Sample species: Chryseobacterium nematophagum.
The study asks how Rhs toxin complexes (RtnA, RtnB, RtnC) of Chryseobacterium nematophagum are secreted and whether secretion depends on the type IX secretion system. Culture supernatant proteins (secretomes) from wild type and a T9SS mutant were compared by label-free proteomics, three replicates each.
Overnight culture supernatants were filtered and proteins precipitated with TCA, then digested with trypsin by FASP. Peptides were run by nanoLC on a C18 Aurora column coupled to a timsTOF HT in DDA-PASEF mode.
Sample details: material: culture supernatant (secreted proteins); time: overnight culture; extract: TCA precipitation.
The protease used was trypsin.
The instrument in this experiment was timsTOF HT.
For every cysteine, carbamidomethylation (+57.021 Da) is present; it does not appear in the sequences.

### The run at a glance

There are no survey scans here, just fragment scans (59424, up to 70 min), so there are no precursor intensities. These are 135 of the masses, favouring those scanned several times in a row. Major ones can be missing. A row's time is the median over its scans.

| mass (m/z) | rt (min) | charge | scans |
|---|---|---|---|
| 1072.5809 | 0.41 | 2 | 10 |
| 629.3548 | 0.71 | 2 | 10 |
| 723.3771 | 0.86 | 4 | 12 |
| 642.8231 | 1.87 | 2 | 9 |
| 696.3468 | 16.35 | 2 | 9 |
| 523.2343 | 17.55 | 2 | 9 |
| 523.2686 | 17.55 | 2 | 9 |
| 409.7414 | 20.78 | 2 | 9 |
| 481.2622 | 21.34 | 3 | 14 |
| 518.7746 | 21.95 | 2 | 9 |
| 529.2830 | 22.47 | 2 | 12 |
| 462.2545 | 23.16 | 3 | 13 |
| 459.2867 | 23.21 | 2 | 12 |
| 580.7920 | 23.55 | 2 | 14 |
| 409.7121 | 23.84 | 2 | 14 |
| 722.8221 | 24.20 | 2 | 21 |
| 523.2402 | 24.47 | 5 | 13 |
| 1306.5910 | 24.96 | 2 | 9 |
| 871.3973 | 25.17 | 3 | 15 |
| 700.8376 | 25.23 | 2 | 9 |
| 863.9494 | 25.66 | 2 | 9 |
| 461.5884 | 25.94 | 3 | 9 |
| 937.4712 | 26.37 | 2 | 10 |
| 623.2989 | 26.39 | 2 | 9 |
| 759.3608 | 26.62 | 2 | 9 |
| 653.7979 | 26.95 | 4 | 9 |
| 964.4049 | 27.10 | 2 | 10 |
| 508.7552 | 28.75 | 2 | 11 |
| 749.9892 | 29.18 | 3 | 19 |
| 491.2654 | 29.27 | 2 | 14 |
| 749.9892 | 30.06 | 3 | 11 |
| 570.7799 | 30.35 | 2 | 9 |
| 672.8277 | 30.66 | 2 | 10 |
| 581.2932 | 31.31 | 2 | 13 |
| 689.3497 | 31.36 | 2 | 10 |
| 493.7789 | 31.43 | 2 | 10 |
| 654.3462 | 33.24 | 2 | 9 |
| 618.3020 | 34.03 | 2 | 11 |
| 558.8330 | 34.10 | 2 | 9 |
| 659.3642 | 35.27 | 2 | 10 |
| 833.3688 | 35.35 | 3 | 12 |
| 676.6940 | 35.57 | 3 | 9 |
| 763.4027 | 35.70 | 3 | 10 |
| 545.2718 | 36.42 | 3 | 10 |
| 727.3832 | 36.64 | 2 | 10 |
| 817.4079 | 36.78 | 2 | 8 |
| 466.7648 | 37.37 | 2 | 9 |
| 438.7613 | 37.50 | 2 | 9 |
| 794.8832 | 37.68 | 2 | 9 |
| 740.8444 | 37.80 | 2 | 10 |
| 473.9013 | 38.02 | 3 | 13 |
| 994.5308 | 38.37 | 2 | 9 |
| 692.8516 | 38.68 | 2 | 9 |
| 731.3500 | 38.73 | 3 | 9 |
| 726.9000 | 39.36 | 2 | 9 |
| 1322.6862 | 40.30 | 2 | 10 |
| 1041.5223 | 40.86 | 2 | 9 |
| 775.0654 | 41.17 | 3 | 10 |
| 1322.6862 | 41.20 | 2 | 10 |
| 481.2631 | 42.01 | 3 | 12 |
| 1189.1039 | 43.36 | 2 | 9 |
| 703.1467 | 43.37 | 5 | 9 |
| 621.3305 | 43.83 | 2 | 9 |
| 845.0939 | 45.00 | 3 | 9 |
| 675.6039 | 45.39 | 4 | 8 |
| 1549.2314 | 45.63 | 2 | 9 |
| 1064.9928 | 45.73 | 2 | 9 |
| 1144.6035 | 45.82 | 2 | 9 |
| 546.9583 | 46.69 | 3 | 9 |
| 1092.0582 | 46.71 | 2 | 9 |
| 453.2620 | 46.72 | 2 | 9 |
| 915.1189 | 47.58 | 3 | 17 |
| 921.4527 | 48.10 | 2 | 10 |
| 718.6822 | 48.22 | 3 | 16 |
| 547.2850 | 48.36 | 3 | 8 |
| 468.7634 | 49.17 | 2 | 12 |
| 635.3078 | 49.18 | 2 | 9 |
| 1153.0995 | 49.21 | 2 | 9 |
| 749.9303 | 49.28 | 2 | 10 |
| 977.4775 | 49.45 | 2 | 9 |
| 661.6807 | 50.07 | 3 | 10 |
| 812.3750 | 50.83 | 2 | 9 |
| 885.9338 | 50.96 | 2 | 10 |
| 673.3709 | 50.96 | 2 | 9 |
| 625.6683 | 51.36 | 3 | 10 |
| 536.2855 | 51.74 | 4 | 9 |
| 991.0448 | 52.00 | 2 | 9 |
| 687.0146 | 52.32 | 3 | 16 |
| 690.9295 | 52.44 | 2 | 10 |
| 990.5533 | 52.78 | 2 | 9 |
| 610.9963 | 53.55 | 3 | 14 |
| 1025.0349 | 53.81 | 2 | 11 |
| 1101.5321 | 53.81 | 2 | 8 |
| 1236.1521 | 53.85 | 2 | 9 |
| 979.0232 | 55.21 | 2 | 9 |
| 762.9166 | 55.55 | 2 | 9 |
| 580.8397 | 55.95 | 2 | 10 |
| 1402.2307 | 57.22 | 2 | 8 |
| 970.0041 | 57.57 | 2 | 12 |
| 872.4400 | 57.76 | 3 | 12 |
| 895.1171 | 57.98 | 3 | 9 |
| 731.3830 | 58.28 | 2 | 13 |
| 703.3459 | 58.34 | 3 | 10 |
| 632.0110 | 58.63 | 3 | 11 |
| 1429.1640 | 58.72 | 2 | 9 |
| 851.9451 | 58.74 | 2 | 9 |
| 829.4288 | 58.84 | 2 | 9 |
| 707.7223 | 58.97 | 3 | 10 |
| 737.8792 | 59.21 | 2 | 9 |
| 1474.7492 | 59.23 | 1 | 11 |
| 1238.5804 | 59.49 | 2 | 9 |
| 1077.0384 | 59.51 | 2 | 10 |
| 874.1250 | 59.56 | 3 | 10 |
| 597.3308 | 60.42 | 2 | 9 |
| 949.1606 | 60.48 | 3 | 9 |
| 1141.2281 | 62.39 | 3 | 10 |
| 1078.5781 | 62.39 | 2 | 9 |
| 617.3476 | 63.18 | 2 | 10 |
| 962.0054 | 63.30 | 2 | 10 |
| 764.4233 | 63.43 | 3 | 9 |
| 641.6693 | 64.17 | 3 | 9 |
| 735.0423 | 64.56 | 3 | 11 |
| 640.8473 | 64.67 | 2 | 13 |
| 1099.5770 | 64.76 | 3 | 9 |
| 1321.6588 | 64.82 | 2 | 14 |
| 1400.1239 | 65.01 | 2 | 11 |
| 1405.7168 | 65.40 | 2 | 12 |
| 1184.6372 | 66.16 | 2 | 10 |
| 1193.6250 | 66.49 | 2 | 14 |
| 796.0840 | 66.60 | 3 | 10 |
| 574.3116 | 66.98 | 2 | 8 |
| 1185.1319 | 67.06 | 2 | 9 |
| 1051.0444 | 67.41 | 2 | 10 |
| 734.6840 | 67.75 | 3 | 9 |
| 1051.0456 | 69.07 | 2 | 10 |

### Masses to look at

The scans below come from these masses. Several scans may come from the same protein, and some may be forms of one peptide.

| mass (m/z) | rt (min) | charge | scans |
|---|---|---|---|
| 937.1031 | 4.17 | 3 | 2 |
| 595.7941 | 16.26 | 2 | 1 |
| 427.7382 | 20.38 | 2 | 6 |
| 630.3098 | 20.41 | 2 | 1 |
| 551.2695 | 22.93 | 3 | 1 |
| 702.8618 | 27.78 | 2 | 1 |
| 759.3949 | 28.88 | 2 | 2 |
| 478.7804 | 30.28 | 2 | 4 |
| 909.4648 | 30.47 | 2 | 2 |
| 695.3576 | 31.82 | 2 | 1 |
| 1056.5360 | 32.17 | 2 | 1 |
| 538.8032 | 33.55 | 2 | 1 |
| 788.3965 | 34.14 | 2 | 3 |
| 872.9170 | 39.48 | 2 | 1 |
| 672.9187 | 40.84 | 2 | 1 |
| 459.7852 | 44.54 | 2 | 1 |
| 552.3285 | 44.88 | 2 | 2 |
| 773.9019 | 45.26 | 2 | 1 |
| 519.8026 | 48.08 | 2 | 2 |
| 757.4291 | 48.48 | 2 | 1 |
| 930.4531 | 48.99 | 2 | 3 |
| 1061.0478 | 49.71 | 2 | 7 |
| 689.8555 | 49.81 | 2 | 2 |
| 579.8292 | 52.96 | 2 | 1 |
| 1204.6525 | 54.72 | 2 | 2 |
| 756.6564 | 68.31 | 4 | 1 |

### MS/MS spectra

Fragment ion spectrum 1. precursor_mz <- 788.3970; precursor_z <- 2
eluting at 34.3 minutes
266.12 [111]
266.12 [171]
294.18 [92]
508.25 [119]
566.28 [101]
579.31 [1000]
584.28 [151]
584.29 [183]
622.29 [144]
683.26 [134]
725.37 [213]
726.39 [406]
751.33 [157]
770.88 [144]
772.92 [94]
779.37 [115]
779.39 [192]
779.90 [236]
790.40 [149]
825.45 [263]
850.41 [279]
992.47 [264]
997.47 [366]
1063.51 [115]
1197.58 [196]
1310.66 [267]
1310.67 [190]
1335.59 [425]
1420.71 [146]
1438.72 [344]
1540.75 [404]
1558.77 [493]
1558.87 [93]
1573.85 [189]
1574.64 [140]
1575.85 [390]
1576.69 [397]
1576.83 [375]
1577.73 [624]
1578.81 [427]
Top hit: HQIENEVFPSTFK (99%)
Protein: NUDIX domain-containing protein (D1632_07910, A0A3M7LDI6)
Fragment matches: [(579.31, "y5"), (726.39, "y6"), (997.47, "b8"), (1438.72, "y12"), (850.41, "b7"), (825.45, "y7"), (1197.58, "y10"), (779.39, "precursor-H2O++"), (1310.67, "y11"), (266.12, "b2"), (751.33, "b6"), (1420.71, "y12-H2O"), (622.29, "b5"), (508.25, "b4"), (294.18, "y2")]

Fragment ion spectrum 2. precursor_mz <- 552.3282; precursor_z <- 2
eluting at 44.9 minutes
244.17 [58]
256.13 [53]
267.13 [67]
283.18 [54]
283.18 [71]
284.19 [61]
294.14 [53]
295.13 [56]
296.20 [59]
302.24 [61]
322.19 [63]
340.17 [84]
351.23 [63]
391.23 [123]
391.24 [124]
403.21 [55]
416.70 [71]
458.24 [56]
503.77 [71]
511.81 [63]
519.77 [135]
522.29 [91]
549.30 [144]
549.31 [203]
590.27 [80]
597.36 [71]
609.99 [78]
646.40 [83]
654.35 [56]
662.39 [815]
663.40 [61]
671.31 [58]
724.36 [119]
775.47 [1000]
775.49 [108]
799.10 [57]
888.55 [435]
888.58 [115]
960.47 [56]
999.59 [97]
Top hit: NTILLSAFPK (99%)
Protein: M penetrans family 1 protein (D1631_02170, A0A3M7TBQ2)
Fragment matches: [(775.47, "y7"), (662.39, "y6"), (888.55, "y8"), (549.31, "y5"), (391.24, "y3"), (244.17, "y2")]

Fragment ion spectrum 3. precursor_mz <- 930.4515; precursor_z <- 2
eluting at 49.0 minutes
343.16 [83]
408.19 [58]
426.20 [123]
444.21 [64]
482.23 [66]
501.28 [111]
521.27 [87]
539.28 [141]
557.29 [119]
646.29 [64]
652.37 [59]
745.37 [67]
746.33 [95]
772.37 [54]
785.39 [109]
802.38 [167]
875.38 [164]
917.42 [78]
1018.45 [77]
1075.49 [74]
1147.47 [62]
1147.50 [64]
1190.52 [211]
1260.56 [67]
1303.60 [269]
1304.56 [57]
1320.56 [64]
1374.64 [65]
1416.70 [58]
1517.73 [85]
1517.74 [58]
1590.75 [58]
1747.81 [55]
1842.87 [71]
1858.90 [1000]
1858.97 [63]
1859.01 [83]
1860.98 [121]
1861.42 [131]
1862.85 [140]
Top hit: ENVTILDSIETYDYGK (99%)
Protein: VOC family protein (D1632_09610, A0A3M7LCT7)
Fragment matches: [(1303.60, "y11"), (1190.52, "y10"), (875.38, "y7"), (539.28, "b5-H2O"), (426.20, "b4-H2O"), (557.29, "b5"), (785.39, "b7"), (746.33, "y6"), (343.16, "b3"), (1075.49, "y9"), (482.23, "y4"), (444.21, "b4"), (652.37, "b6-H2O"), (1416.70, "y12"), (1517.74, "y13")]
Likely also present: NMVTGAAQMDGAILVCAATDGPM[Oxidation]PQTR [z=3] - y4 501.28, y7 802.38, y8 917.42, y9 1018.45, b13 1260.56, y12 1320.56

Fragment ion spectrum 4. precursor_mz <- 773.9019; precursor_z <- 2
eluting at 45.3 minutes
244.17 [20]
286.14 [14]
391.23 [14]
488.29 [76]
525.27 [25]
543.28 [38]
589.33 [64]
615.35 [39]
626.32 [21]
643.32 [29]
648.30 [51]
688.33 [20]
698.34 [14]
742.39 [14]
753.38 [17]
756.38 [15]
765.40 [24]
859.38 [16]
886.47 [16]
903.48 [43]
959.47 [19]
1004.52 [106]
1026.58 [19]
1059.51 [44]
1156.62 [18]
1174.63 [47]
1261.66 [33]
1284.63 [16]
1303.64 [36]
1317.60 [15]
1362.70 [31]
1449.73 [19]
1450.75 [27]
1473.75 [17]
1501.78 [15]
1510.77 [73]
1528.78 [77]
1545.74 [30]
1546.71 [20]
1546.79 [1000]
Top hit: PSTSGLTQWTPFPK (99%)
Protein: VOC family protein (D1632_09610, A0A3M7LCT7)
Fragment matches: [(1546.79, "precursor"), (1004.52, "y8"), (488.29, "y4"), (589.33, "y5"), (1174.63, "y10"), (1059.51, "b10"), (903.48, "y7"), (543.28, "b6"), (1303.64, "b12"), (1261.66, "y11"), (1362.70, "y12"), (1450.75, "y13 iso1"), (525.27, "b6-H2O"), (626.32, "b7-H2O"), (244.17, "y2"), (1449.73, "y13"), (1156.62, "y10-H2O"), (391.23, "y3"), (286.14, "b3")]

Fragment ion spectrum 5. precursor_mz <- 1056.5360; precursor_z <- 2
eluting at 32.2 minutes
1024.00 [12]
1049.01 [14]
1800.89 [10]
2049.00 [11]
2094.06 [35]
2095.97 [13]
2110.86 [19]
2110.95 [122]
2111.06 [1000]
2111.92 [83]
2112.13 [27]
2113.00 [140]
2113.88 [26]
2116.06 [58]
Top hit: unknown

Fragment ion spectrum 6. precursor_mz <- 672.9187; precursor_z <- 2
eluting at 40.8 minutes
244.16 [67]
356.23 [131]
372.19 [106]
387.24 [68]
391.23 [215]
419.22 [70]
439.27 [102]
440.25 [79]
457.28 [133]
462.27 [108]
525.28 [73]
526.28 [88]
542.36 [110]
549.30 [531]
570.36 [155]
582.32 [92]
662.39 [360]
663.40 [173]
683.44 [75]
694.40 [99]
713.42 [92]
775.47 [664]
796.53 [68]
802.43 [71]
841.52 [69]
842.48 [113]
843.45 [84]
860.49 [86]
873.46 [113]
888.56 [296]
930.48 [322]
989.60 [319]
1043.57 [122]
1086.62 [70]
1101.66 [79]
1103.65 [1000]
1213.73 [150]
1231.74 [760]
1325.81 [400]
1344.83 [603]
Compared with scan 2, this peptide measures about 241.18 Da heavier. Recurring here: that scan's y2, y3, y5, y6, y7 and y8.
Top hit: IKNTILLSAFPK (99%)
Protein: M penetrans family 1 protein (D1631_02170, A0A3M7TBQ2)
Fragment matches: [(1103.65, "y10"), (1231.74, "y11"), (775.47, "y7"), (549.30, "y5"), (662.39, "y6"), (989.60, "y9"), (888.56, "y8"), (391.23, "y3"), (570.36, "b5"), (1213.73, "y11-H2O"), (457.28, "b4"), (356.23, "b3"), (542.36, "a5"), (462.27, "y4"), (439.27, "b4-H2O"), (1101.66, "b10"), (440.25, "b4-NH3"), (683.44, "b6"), (1086.62, "y10-NH3"), (796.53, "b7"), (244.16, "y2")]

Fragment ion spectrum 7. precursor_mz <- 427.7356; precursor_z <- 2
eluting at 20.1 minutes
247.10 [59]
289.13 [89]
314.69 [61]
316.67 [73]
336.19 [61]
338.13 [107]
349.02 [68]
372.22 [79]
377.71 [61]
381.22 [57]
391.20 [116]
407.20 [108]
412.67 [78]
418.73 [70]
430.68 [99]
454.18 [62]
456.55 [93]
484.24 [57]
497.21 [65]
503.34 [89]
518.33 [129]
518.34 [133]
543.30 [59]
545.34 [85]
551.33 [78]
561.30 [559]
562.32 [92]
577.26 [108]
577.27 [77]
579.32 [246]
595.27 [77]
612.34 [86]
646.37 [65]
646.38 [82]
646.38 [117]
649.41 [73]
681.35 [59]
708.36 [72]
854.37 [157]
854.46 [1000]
Top hit: [Gln->pyro-Glu]-QPEKLEK (99%)
Protein: NUDIX domain-containing protein (D1632_07910, A0A3M7LDI6)
Fragment matches: [(854.46, "precursor"), (561.30, "b5-H2O"), (579.32, "b5"), (646.38, "y5"), (372.22, "y6++"), (551.33, "a5"), (708.36, "b6"), (418.73, "precursor-H2O++"), (314.69, "y5-H2O++")]

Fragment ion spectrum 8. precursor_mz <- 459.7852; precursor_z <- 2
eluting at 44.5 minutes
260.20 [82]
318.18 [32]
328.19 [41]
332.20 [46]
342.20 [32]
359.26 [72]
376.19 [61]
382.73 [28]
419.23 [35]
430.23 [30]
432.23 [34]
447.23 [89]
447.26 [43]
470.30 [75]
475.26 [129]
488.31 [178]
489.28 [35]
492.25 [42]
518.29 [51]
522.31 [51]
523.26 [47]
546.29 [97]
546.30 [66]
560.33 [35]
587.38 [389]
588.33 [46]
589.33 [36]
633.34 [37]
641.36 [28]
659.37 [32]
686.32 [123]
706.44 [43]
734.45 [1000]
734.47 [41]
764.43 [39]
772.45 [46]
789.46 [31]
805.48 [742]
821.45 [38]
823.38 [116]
Top hit: LAFVEVLK (99%)
Protein: Type VI secretion system contractile sheath small subunit (D1632_14275, A0A3M7L9U4)
Fragment matches: [(734.45, "y6"), (805.48, "y7"), (587.38, "y5"), (488.31, "y4"), (447.23, "internal AFVE"), (260.20, "y2"), (470.30, "y4-H2O"), (359.26, "y3"), (332.20, "b3"), (772.45, "b7"), (328.19, "internal VEV"), (659.37, "b6"), (318.18, "internal AFV"), (342.20, "internal EVL"), (641.36, "b6-H2O")]

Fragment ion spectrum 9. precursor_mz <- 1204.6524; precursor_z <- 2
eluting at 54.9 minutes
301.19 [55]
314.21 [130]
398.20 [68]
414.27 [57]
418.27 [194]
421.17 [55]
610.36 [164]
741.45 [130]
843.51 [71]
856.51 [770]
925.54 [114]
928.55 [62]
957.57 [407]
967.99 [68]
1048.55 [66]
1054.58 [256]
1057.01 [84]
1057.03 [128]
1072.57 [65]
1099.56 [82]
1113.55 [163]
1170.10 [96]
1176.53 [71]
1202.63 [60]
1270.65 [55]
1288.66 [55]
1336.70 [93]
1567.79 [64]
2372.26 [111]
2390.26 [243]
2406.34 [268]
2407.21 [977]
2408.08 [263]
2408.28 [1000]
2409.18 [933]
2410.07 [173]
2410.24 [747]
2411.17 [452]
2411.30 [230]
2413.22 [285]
Top hit: SLIVSQLTTEESYTPEIVTGLK (90%)
Protein: Type VI secretion system contractile sheath small subunit (D1632_14275, A0A3M7L9U4)
Fragment matches: [(2408.28, "precursor"), (856.51, "y8"), (957.57, "y9"), (1054.58, "b10-H2O"), (418.27, "y4"), (610.36, "b6-H2O"), (314.21, "b3"), (741.45, "b7"), (925.54, "b9-H2O"), (1336.70, "y12"), (1072.57, "b10"), (1270.65, "b12-H2O"), (1288.66, "b12")]

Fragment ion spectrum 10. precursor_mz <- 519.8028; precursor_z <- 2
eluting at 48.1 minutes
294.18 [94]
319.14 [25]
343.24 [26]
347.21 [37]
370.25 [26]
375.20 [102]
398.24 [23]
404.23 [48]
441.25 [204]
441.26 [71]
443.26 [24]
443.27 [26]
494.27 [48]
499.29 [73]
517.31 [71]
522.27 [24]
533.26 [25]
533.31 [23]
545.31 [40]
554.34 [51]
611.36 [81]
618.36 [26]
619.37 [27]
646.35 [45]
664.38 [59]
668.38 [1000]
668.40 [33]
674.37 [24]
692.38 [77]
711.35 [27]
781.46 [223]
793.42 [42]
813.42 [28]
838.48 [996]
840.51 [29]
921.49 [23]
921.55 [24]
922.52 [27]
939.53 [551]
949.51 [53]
Top hit: VTGIGGIFFK (99%)
Protein: VOC family protein (D1632_09610, A0A3M7LCT7)
Fragment matches: [(668.38, "y6"), (838.48, "y8"), (939.53, "y9"), (781.46, "y7"), (441.25, "y3"), (294.18, "y2"), (611.36, "y5"), (554.34, "y4")]

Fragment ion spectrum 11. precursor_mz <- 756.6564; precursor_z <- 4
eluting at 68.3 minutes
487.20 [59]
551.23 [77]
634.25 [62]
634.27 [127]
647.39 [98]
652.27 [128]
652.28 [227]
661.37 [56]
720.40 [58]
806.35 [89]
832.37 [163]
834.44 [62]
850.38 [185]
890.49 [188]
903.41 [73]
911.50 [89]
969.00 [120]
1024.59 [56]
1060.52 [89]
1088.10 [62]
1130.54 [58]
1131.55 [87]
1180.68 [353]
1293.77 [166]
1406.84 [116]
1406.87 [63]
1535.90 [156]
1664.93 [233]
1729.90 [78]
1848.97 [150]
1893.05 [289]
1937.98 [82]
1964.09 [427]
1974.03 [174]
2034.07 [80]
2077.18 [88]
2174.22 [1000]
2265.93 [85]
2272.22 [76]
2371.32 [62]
Top hit: LCYNTPTPIALDEELIGVIHLDDKKR (99%)
Protein: O-succinylbenzoate synthase (D1632_07535, A0A3M7L9L6)
Fragment matches: [(2174.22, "y19"), (1964.09, "y17"), (1180.68, "y10"), (1893.05, "y16"), (1664.93, "y14"), (652.28, "b5"), (890.49, "y15++"), (850.38, "b7"), (1293.77, "y11"), (832.37, "b7-H2O"), (1535.90, "y13"), (634.27, "b5-H2O"), (1406.84, "y12"), (647.39, "y11++"), (911.50, "y7"), (1060.52, "b9"), (2077.18, "y18"), (1131.55, "b10"), (551.23, "b4"), (487.20, "internal LDEE"), (1024.59, "y8"), (661.37, "y5")]

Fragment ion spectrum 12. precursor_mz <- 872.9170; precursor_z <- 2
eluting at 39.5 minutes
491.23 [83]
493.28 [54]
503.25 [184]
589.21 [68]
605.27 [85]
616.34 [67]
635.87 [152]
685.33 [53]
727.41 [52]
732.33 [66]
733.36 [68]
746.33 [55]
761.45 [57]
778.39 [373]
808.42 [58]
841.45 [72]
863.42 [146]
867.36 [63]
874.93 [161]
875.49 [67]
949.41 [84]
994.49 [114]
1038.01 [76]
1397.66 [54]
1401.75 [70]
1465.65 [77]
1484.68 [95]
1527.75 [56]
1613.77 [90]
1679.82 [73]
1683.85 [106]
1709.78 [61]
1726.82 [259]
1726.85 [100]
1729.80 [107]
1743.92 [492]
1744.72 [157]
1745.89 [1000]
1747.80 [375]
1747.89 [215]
Top hit: YVNNNFDVYIN[Deamidated]GSPK (65%)
Protein: M penetrans family 1 protein (D1631_02170, A0A3M7TBQ2), if the peptide is right
Fragment matches: [(503.25, "y5"), (605.27, "b5"), (949.41, "b8-NH3"), (491.23, "b4"), (1465.65, "y13-NH3"), (616.34, "y6"), (867.36, "b7")]

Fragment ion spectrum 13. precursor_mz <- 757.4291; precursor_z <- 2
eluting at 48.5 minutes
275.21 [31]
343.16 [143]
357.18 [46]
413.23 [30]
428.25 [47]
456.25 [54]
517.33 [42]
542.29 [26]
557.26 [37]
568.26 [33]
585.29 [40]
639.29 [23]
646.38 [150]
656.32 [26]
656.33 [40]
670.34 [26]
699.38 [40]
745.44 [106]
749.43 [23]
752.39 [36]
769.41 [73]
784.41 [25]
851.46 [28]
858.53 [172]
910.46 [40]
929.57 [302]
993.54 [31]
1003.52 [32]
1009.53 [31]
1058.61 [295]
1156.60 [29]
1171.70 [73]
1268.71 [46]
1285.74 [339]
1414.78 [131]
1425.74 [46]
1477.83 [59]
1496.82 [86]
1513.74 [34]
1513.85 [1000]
Top hit: VENLEALVEELKK (99%)
Protein: VOC family protein (D1632_09610, A0A3M7LCT7)
Fragment matches: [(1513.85, "precursor"), (1285.74, "y11"), (929.57, "y8"), (1058.61, "y9"), (858.53, "y7"), (646.38, "y5"), (343.16, "b3"), (1414.78, "y12"), (745.44, "y6"), (769.41, "b7"), (1171.70, "y10"), (456.25, "b4"), (428.25, "a4"), (1268.71, "y11-NH3"), (357.18, "internal ENL"), (517.33, "y4"), (656.33, "b6"), (699.38, "y12-NH3++"), (585.29, "b5"), (752.39, "b7-NH3"), (568.26, "b5-NH3"), (275.21, "y2"), (851.46, "b8-NH3"), (639.29, "b6-NH3")]

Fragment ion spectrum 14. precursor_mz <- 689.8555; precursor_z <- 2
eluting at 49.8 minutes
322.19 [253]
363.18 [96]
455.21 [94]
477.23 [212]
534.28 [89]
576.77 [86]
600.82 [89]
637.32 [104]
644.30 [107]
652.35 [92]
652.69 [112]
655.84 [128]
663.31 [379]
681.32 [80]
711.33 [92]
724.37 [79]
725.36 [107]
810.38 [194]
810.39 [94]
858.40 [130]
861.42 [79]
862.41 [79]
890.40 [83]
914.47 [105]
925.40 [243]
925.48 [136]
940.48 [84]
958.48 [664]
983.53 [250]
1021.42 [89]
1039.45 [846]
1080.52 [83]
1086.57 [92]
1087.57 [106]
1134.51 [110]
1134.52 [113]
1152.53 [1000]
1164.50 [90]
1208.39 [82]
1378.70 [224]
Top hit: LIINDFWNTKN[Deamidated] (95%)
Protein: NUDIX domain-containing protein (D1632_07910, A0A3M7LDI6)
Fragment matches: [(1152.53, "y9"), (1039.45, "y8"), (663.31, "y5"), (925.40, "y7"), (1378.70, "precursor"), (477.23, "y4"), (810.38, "y6"), (1134.52, "y9-H2O"), (363.18, "y3"), (576.77, "y9++")]

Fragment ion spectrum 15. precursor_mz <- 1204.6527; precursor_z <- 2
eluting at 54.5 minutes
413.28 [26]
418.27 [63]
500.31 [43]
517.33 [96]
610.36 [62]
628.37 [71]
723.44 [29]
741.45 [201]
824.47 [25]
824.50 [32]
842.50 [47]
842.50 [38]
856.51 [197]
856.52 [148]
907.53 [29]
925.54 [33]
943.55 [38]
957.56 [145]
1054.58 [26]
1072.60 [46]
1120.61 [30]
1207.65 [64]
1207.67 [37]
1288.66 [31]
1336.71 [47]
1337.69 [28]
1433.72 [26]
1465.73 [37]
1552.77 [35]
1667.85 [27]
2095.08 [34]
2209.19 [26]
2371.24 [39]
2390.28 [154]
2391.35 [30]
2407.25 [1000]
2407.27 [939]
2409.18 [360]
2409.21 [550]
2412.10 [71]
The same precursor as scan 9 and at about the same time. The peaks in common include that scan's b7, b10, b12, y4, y8, y9 and y12.
Top hit: SLIVSQLTTEESYTPEIVTGLK (99%)
Protein: Type VI secretion system contractile sheath small subunit (D1632_14275, A0A3M7L9U4)
Fragment matches: [(741.45, "b7"), (856.51, "y8"), (957.56, "y9"), (517.33, "y5"), (628.37, "b6"), (1207.65, "y11"), (418.27, "y4"), (610.36, "b6-H2O"), (842.50, "b8"), (1336.71, "y12"), (1072.60, "b10"), (500.31, "b5"), (943.55, "b9"), (1465.73, "y13"), (1552.77, "b14"), (2095.08, "y19"), (925.54, "b9-H2O"), (824.50, "b8-H2O"), (1288.66, "b12"), (1120.61, "y10"), (723.44, "b7-H2O"), (1667.85, "y15"), (413.28, "b4"), (1433.72, "b13-H2O"), (1054.58, "b10-H2O")]

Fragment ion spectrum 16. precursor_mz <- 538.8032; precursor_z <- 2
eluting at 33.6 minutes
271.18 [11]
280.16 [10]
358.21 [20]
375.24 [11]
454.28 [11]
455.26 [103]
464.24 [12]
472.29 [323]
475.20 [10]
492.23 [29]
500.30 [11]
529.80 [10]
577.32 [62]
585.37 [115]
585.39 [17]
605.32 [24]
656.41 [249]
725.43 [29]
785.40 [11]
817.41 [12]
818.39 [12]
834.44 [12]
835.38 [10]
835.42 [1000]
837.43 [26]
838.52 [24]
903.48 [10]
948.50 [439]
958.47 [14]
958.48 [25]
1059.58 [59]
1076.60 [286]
Top hit: KLNKTADMR (95%)
Protein: Uncharacterized protein (D1632_05015, A0A3M7LFK6)
Fragment matches: [(835.42, "y7"), (948.50, "y8"), (1076.60, "precursor"), (656.41, "b6"), (585.37, "b5"), (492.23, "y4"), (817.41, "y7-H2O"), (818.39, "y7-NH3"), (529.80, "precursor-H2O++"), (475.20, "y4-NH3")]

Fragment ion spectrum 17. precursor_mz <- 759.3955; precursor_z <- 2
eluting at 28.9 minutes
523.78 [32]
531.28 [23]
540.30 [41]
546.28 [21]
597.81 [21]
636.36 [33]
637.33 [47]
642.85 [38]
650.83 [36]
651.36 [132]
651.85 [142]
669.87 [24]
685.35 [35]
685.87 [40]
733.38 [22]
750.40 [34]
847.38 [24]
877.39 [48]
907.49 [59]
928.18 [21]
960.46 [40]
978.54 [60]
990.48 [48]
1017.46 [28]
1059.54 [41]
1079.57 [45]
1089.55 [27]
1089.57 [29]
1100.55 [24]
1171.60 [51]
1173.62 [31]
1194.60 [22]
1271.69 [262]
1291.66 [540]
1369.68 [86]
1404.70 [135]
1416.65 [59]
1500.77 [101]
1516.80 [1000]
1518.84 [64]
Top hit: INPNTAGFEAEVKK (90%)
Protein: M penetrans family 1 protein (D1631_02170, A0A3M7TBQ2)
Fragment matches: [(1404.70, "y13"), (978.54, "y9"), (907.49, "y8"), (637.33, "y12-NH3++"), (1079.57, "y10"), (540.30, "y10++"), (750.40, "precursor-H2O++"), (531.28, "y10-H2O++")]

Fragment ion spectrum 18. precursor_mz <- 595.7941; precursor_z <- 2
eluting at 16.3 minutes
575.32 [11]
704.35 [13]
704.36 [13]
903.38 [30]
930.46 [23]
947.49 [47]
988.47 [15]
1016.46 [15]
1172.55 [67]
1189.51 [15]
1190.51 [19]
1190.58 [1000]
Top hit: NESREESAIR (90%)
Protein: NUDIX domain-containing protein (D1632_07910, A0A3M7LDI6)
Fragment matches: [(1190.58, "precursor"), (947.49, "y8"), (903.38, "b8"), (930.46, "y8-NH3"), (988.47, "a9"), (1016.46, "b9"), (704.35, "y6"), (575.32, "y5")]

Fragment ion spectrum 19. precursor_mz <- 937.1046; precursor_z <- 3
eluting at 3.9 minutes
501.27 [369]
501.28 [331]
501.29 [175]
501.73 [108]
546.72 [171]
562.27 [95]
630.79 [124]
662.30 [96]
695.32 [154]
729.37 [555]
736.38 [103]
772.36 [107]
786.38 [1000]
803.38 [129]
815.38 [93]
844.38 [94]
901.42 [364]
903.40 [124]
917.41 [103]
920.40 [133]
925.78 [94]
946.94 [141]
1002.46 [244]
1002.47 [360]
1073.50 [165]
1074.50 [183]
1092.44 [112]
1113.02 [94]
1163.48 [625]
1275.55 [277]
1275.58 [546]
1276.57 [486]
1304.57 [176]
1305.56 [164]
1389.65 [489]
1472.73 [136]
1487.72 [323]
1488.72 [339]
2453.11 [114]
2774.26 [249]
Top hit: no reliable match
Several fragments fit a peptide of similar m/z: NMVTGAAQM[Oxidation]DGAILVCAATDGPM[Oxidation]PQTR [z=3] - y4 501.28, y8 917.41, b9 920.40, b11 1092.44, b12 1163.48, b13 1276.57, b14 1389.65, b15 1488.72

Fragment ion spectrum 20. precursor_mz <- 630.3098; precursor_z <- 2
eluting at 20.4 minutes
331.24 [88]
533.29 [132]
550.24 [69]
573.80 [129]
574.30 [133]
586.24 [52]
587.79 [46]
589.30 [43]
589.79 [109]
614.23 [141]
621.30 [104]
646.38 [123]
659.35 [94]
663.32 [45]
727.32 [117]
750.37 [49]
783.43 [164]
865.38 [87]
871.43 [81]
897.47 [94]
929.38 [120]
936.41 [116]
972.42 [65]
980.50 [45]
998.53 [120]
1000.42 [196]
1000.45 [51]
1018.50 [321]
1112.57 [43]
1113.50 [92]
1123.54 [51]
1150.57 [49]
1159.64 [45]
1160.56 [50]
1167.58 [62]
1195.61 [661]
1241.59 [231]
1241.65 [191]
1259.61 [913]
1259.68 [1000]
Top hit: M[Oxidation]NTNHISDAIK (99%)
Protein: M penetrans family 1 protein (D1631_02170, A0A3M7TBQ2)
Fragment matches: [(1259.61, "precursor"), (1000.42, "b9"), (783.43, "y7"), (614.23, "b5"), (533.29, "y5"), (646.38, "y6"), (998.53, "y9"), (929.38, "b8"), (727.32, "b6"), (936.41, "b9-CH4SO"), (621.30, "precursor-H2O++"), (897.47, "y8"), (1113.50, "b10"), (331.24, "y3"), (865.38, "b8-CH4SO"), (550.24, "b5-CH4SO"), (972.42, "a9"), (586.24, "a5"), (980.50, "y9-H2O"), (663.32, "b6-CH4SO"), (1112.57, "y10")]

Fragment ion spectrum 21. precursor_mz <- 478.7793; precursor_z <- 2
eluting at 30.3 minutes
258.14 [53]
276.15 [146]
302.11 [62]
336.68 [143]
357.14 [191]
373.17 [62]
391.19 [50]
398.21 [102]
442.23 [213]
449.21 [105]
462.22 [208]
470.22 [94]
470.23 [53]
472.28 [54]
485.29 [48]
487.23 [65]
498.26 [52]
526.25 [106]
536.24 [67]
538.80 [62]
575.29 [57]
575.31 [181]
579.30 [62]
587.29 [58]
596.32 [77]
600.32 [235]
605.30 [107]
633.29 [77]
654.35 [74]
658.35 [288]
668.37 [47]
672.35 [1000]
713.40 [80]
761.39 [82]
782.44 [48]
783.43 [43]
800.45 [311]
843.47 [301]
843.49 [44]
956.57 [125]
Top hit: LGKWDLPK (99%)
Protein: NUDIX domain-containing protein (D1632_07910, A0A3M7LDI6)
Fragment matches: [(843.47, "y7"), (658.35, "y5"), (600.32, "b5"), (713.40, "b6"), (472.28, "y4"), (485.29, "b4")]

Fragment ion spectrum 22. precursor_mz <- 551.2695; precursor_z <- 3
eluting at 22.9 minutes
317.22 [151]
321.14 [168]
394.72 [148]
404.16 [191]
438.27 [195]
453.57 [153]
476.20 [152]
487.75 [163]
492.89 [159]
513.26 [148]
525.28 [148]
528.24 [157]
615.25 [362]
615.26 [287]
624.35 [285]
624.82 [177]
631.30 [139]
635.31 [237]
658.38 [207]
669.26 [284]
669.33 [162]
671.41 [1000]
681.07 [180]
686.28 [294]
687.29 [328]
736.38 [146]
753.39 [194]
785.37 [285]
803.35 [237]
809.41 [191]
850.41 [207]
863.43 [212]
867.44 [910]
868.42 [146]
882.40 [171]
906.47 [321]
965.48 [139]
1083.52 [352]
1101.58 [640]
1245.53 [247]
Top hit: CKDPNAVNEWYKK (99%)
Protein: VOC family protein (D1632_09610, A0A3M7LCT7)
Fragment matches: [(867.44, "y6"), (615.26, "b5"), (624.35, "y4"), (785.37, "b7"), (669.26, "b6-NH3"), (850.41, "y6-NH3"), (438.27, "y3"), (753.39, "y5"), (404.16, "b3"), (624.82, "y10++")]

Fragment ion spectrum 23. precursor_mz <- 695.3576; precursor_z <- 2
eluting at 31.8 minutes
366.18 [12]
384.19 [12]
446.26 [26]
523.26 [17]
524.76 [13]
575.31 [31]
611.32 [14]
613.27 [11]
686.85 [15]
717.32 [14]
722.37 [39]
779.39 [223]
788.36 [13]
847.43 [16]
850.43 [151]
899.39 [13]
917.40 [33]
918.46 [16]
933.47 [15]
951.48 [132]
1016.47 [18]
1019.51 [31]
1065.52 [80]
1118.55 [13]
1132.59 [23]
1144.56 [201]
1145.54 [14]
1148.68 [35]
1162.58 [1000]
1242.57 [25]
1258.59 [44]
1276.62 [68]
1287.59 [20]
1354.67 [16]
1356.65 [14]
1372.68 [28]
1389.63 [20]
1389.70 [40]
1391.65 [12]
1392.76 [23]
Relative to scan 17, the neutral mass is about 128.08 Da lighter. Moved by the same mass: that scan's y8 to 779.39 (y7 here), y10 to 951.48 (y9 here), y13 to 1276.62 (y12 here).
Top hit: INPNTAGFEAEVK (99%)
Protein: M penetrans family 1 protein (D1631_02170, A0A3M7TBQ2)
Fragment matches: [(1162.58, "y11"), (779.39, "y7"), (1144.56, "y11-H2O"), (850.43, "y8"), (951.48, "y9"), (1065.52, "y10"), (1276.62, "y12"), (1389.70, "precursor"), (722.37, "y6"), (575.31, "y5"), (446.26, "y4"), (523.26, "b5-NH3"), (686.85, "precursor-NH3++"), (933.47, "y9-H2O"), (611.32, "b6"), (524.76, "y10-NH3++"), (384.19, "internal PNTA")]
Likely also present: CVLTANQLTDTR [z=2] - y7 847.43, y8 918.46, y9 1019.51, y10 1132.59

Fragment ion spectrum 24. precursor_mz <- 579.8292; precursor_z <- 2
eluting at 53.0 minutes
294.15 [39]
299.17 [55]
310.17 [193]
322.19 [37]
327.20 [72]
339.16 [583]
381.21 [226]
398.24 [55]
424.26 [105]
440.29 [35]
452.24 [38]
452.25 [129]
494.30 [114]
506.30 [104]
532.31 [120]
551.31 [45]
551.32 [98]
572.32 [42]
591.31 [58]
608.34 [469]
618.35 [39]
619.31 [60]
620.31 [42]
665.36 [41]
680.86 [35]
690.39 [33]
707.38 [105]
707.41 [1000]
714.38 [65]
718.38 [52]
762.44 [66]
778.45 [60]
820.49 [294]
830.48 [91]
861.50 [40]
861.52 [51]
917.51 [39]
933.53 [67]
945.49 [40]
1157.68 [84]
Top hit: [Gln->pyro-Glu]-QINLVNIAYK (99%)
Protein: M penetrans family 1 protein (D1631_02170, A0A3M7TBQ2)
Fragment matches: [(707.41, "y6"), (339.16, "b3"), (608.34, "y5"), (820.49, "y7"), (381.21, "y3"), (310.17, "y2"), (452.25, "b4"), (494.30, "y4"), (424.26, "a4"), (551.32, "b5"), (327.20, "internal NLV"), (778.45, "b7"), (591.31, "y5-NH3"), (299.17, "internal NIA"), (398.24, "internal VNIA"), (665.36, "b6"), (917.51, "y8-NH3"), (440.29, "internal INLV"), (690.39, "y6-NH3")]

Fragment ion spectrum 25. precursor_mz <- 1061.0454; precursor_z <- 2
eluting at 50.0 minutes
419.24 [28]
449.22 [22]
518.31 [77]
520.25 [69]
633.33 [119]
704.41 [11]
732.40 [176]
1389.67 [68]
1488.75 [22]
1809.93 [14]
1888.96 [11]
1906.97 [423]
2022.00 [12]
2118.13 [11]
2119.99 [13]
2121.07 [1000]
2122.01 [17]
Top hit: no reliable match

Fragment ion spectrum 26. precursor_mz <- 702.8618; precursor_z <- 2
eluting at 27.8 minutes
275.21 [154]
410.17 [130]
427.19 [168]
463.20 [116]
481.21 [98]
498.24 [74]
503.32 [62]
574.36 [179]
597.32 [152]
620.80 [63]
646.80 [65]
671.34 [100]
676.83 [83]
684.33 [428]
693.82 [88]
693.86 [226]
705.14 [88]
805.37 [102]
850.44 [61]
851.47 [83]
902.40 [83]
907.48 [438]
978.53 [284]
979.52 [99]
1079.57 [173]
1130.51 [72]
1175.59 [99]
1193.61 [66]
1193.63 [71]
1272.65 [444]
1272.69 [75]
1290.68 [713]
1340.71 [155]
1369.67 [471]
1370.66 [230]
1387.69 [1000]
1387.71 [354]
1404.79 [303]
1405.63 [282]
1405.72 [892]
Compared with scan 17, the neutral mass is about 113.07 Da lighter. Recurring here: scan 17's y8, y9 and y10.
Top hit: NPNTAGFEAEVKK (99%)
Protein: M penetrans family 1 protein (D1631_02170, A0A3M7TBQ2)
Fragment matches: [(1290.68, "y12"), (1272.65, "y12-H2O"), (907.48, "y8"), (978.53, "y9"), (693.86, "precursor-H2O++"), (574.36, "y5"), (1079.57, "y10"), (427.19, "b4"), (275.21, "y2"), (597.32, "y11++"), (410.17, "b4-NH3"), (1175.59, "y11-H2O"), (481.21, "b5-NH3"), (902.40, "b9"), (498.24, "b5"), (1130.51, "b11"), (1193.61, "y11"), (620.80, "b12-H2O++"), (503.32, "y4")]

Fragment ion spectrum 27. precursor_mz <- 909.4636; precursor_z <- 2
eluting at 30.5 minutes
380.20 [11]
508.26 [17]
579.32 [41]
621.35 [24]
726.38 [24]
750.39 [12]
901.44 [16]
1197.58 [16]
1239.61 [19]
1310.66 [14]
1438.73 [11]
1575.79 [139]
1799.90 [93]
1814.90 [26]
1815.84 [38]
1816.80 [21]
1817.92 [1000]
Compared with scan 1, this peptide measures about 242.13 Da heavier. Recurring here: scan 1's y5, y6, y10, y11 and y12. Shifted by that mass: scan 1's b2 to 508.26 (b4 here), b4 to 750.39 (b6 here), b8 to 1239.61 (b10 here).
Top hit: NKHQIENEVFPSTFK (99%)
Protein: NUDIX domain-containing protein (D1632_07910, A0A3M7LDI6)
Fragment matches: [(1817.92, "precursor"), (1575.79, "y13"), (579.32, "y5"), (621.35, "b5"), (726.38, "y6"), (1239.61, "b10"), (508.26, "b4"), (1197.58, "y10"), (1310.66, "y11"), (750.39, "b6"), (1438.73, "y12"), (380.20, "b3")]

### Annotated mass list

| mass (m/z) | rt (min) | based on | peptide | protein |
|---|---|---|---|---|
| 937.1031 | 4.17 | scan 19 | unknown | - |
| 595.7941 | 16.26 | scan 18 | NESREESAIR | NUDIX domain-containing protein (A0A3M7LDI6) |
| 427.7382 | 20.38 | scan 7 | [Gln->pyro-Glu]-QPEKLEK | NUDIX domain-containing protein (A0A3M7LDI6) |
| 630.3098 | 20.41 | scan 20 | M[Oxidation]NTNHISDAIK | M penetrans family 1 protein (A0A3M7TBQ2) |
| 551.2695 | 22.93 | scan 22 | CKDPNAVNEWYKK | VOC family protein (A0A3M7LCT7) |
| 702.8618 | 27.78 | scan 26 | NPNTAGFEAEVKK | M penetrans family 1 protein (A0A3M7TBQ2) |
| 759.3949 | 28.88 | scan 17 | INPNTAGFEAEVKK | M penetrans family 1 protein (A0A3M7TBQ2) |
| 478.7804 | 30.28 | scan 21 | LGKWDLPK | NUDIX domain-containing protein (A0A3M7LDI6) |
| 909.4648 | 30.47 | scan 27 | NKHQIENEVFPSTFK | NUDIX domain-containing protein (A0A3M7LDI6) |
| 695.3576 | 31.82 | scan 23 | INPNTAGFEAEVK | M penetrans family 1 protein (A0A3M7TBQ2) |
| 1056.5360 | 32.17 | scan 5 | unknown | - |
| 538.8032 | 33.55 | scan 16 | KLNKTADMR | Uncharacterized protein (A0A3M7LFK6) |
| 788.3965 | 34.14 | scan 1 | HQIENEVFPSTFK | NUDIX domain-containing protein (A0A3M7LDI6) |
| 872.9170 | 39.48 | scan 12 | YVNNNFDVYIN[Deamidated]GSPK (uncertain) | M penetrans family 1 protein (A0A3M7TBQ2), if the peptide is right |
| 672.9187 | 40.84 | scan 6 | IKNTILLSAFPK | M penetrans family 1 protein (A0A3M7TBQ2) |
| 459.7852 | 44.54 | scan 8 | LAFVEVLK | Type VI secretion system contractile sheath small subunit (A0A3M7L9U4) |
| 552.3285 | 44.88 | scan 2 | NTILLSAFPK | M penetrans family 1 protein (A0A3M7TBQ2) |
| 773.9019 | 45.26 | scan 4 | PSTSGLTQWTPFPK | VOC family protein (A0A3M7LCT7) |
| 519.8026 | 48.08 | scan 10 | VTGIGGIFFK | VOC family protein (A0A3M7LCT7) |
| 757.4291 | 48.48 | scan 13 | VENLEALVEELKK | VOC family protein (A0A3M7LCT7) |
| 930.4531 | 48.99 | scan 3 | ENVTILDSIETYDYGK | VOC family protein (A0A3M7LCT7) |
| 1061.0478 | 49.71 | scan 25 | unknown | - |
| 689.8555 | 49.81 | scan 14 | LIINDFWNTKN[Deamidated] | NUDIX domain-containing protein (A0A3M7LDI6) |
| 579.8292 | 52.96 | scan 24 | [Gln->pyro-Glu]-QINLVNIAYK | M penetrans family 1 protein (A0A3M7TBQ2) |
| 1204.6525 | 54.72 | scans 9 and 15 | SLIVSQLTTEESYTPEIVTGLK | Type VI secretion system contractile sheath small subunit (A0A3M7L9U4) |
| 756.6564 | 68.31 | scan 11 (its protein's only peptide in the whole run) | LCYNTPTPIALDEELIGVIHLDDKKR | O-succinylbenzoate synthase (A0A3M7L9L6) (rests on one peptide) |

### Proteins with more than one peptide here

- Scans 1, 7, 14, 18, 21 and 27: 6 peptides of NUDIX domain-containing protein (D1632_07910, A0A3M7LDI6). These scans cover residues 16-22, 88-95, 101-110, 174-188 and 192-202 of its 202 residues.
- Scans 2, 6, 17, 20, 23, 24 and 26: 7 peptides of M penetrans family 1 protein (D1631_02170, A0A3M7TBQ2). These scans cover residues 54-78 and 124-145 of its 164 residues. Scan 12 may belong here too.
- Scans 3, 4, 10, 13 and 22: 5 peptides of VOC family protein (D1632_09610, A0A3M7LCT7). These scans cover residues 4-26, 47-60 and 78-106 of its 126 residues.
- Scans 8, 9 and 15: 2 peptides of Type VI secretion system contractile sheath small subunit (D1632_14275, A0A3M7L9U4). These scans cover residues 63-84 and 167-174 of its 182 residues.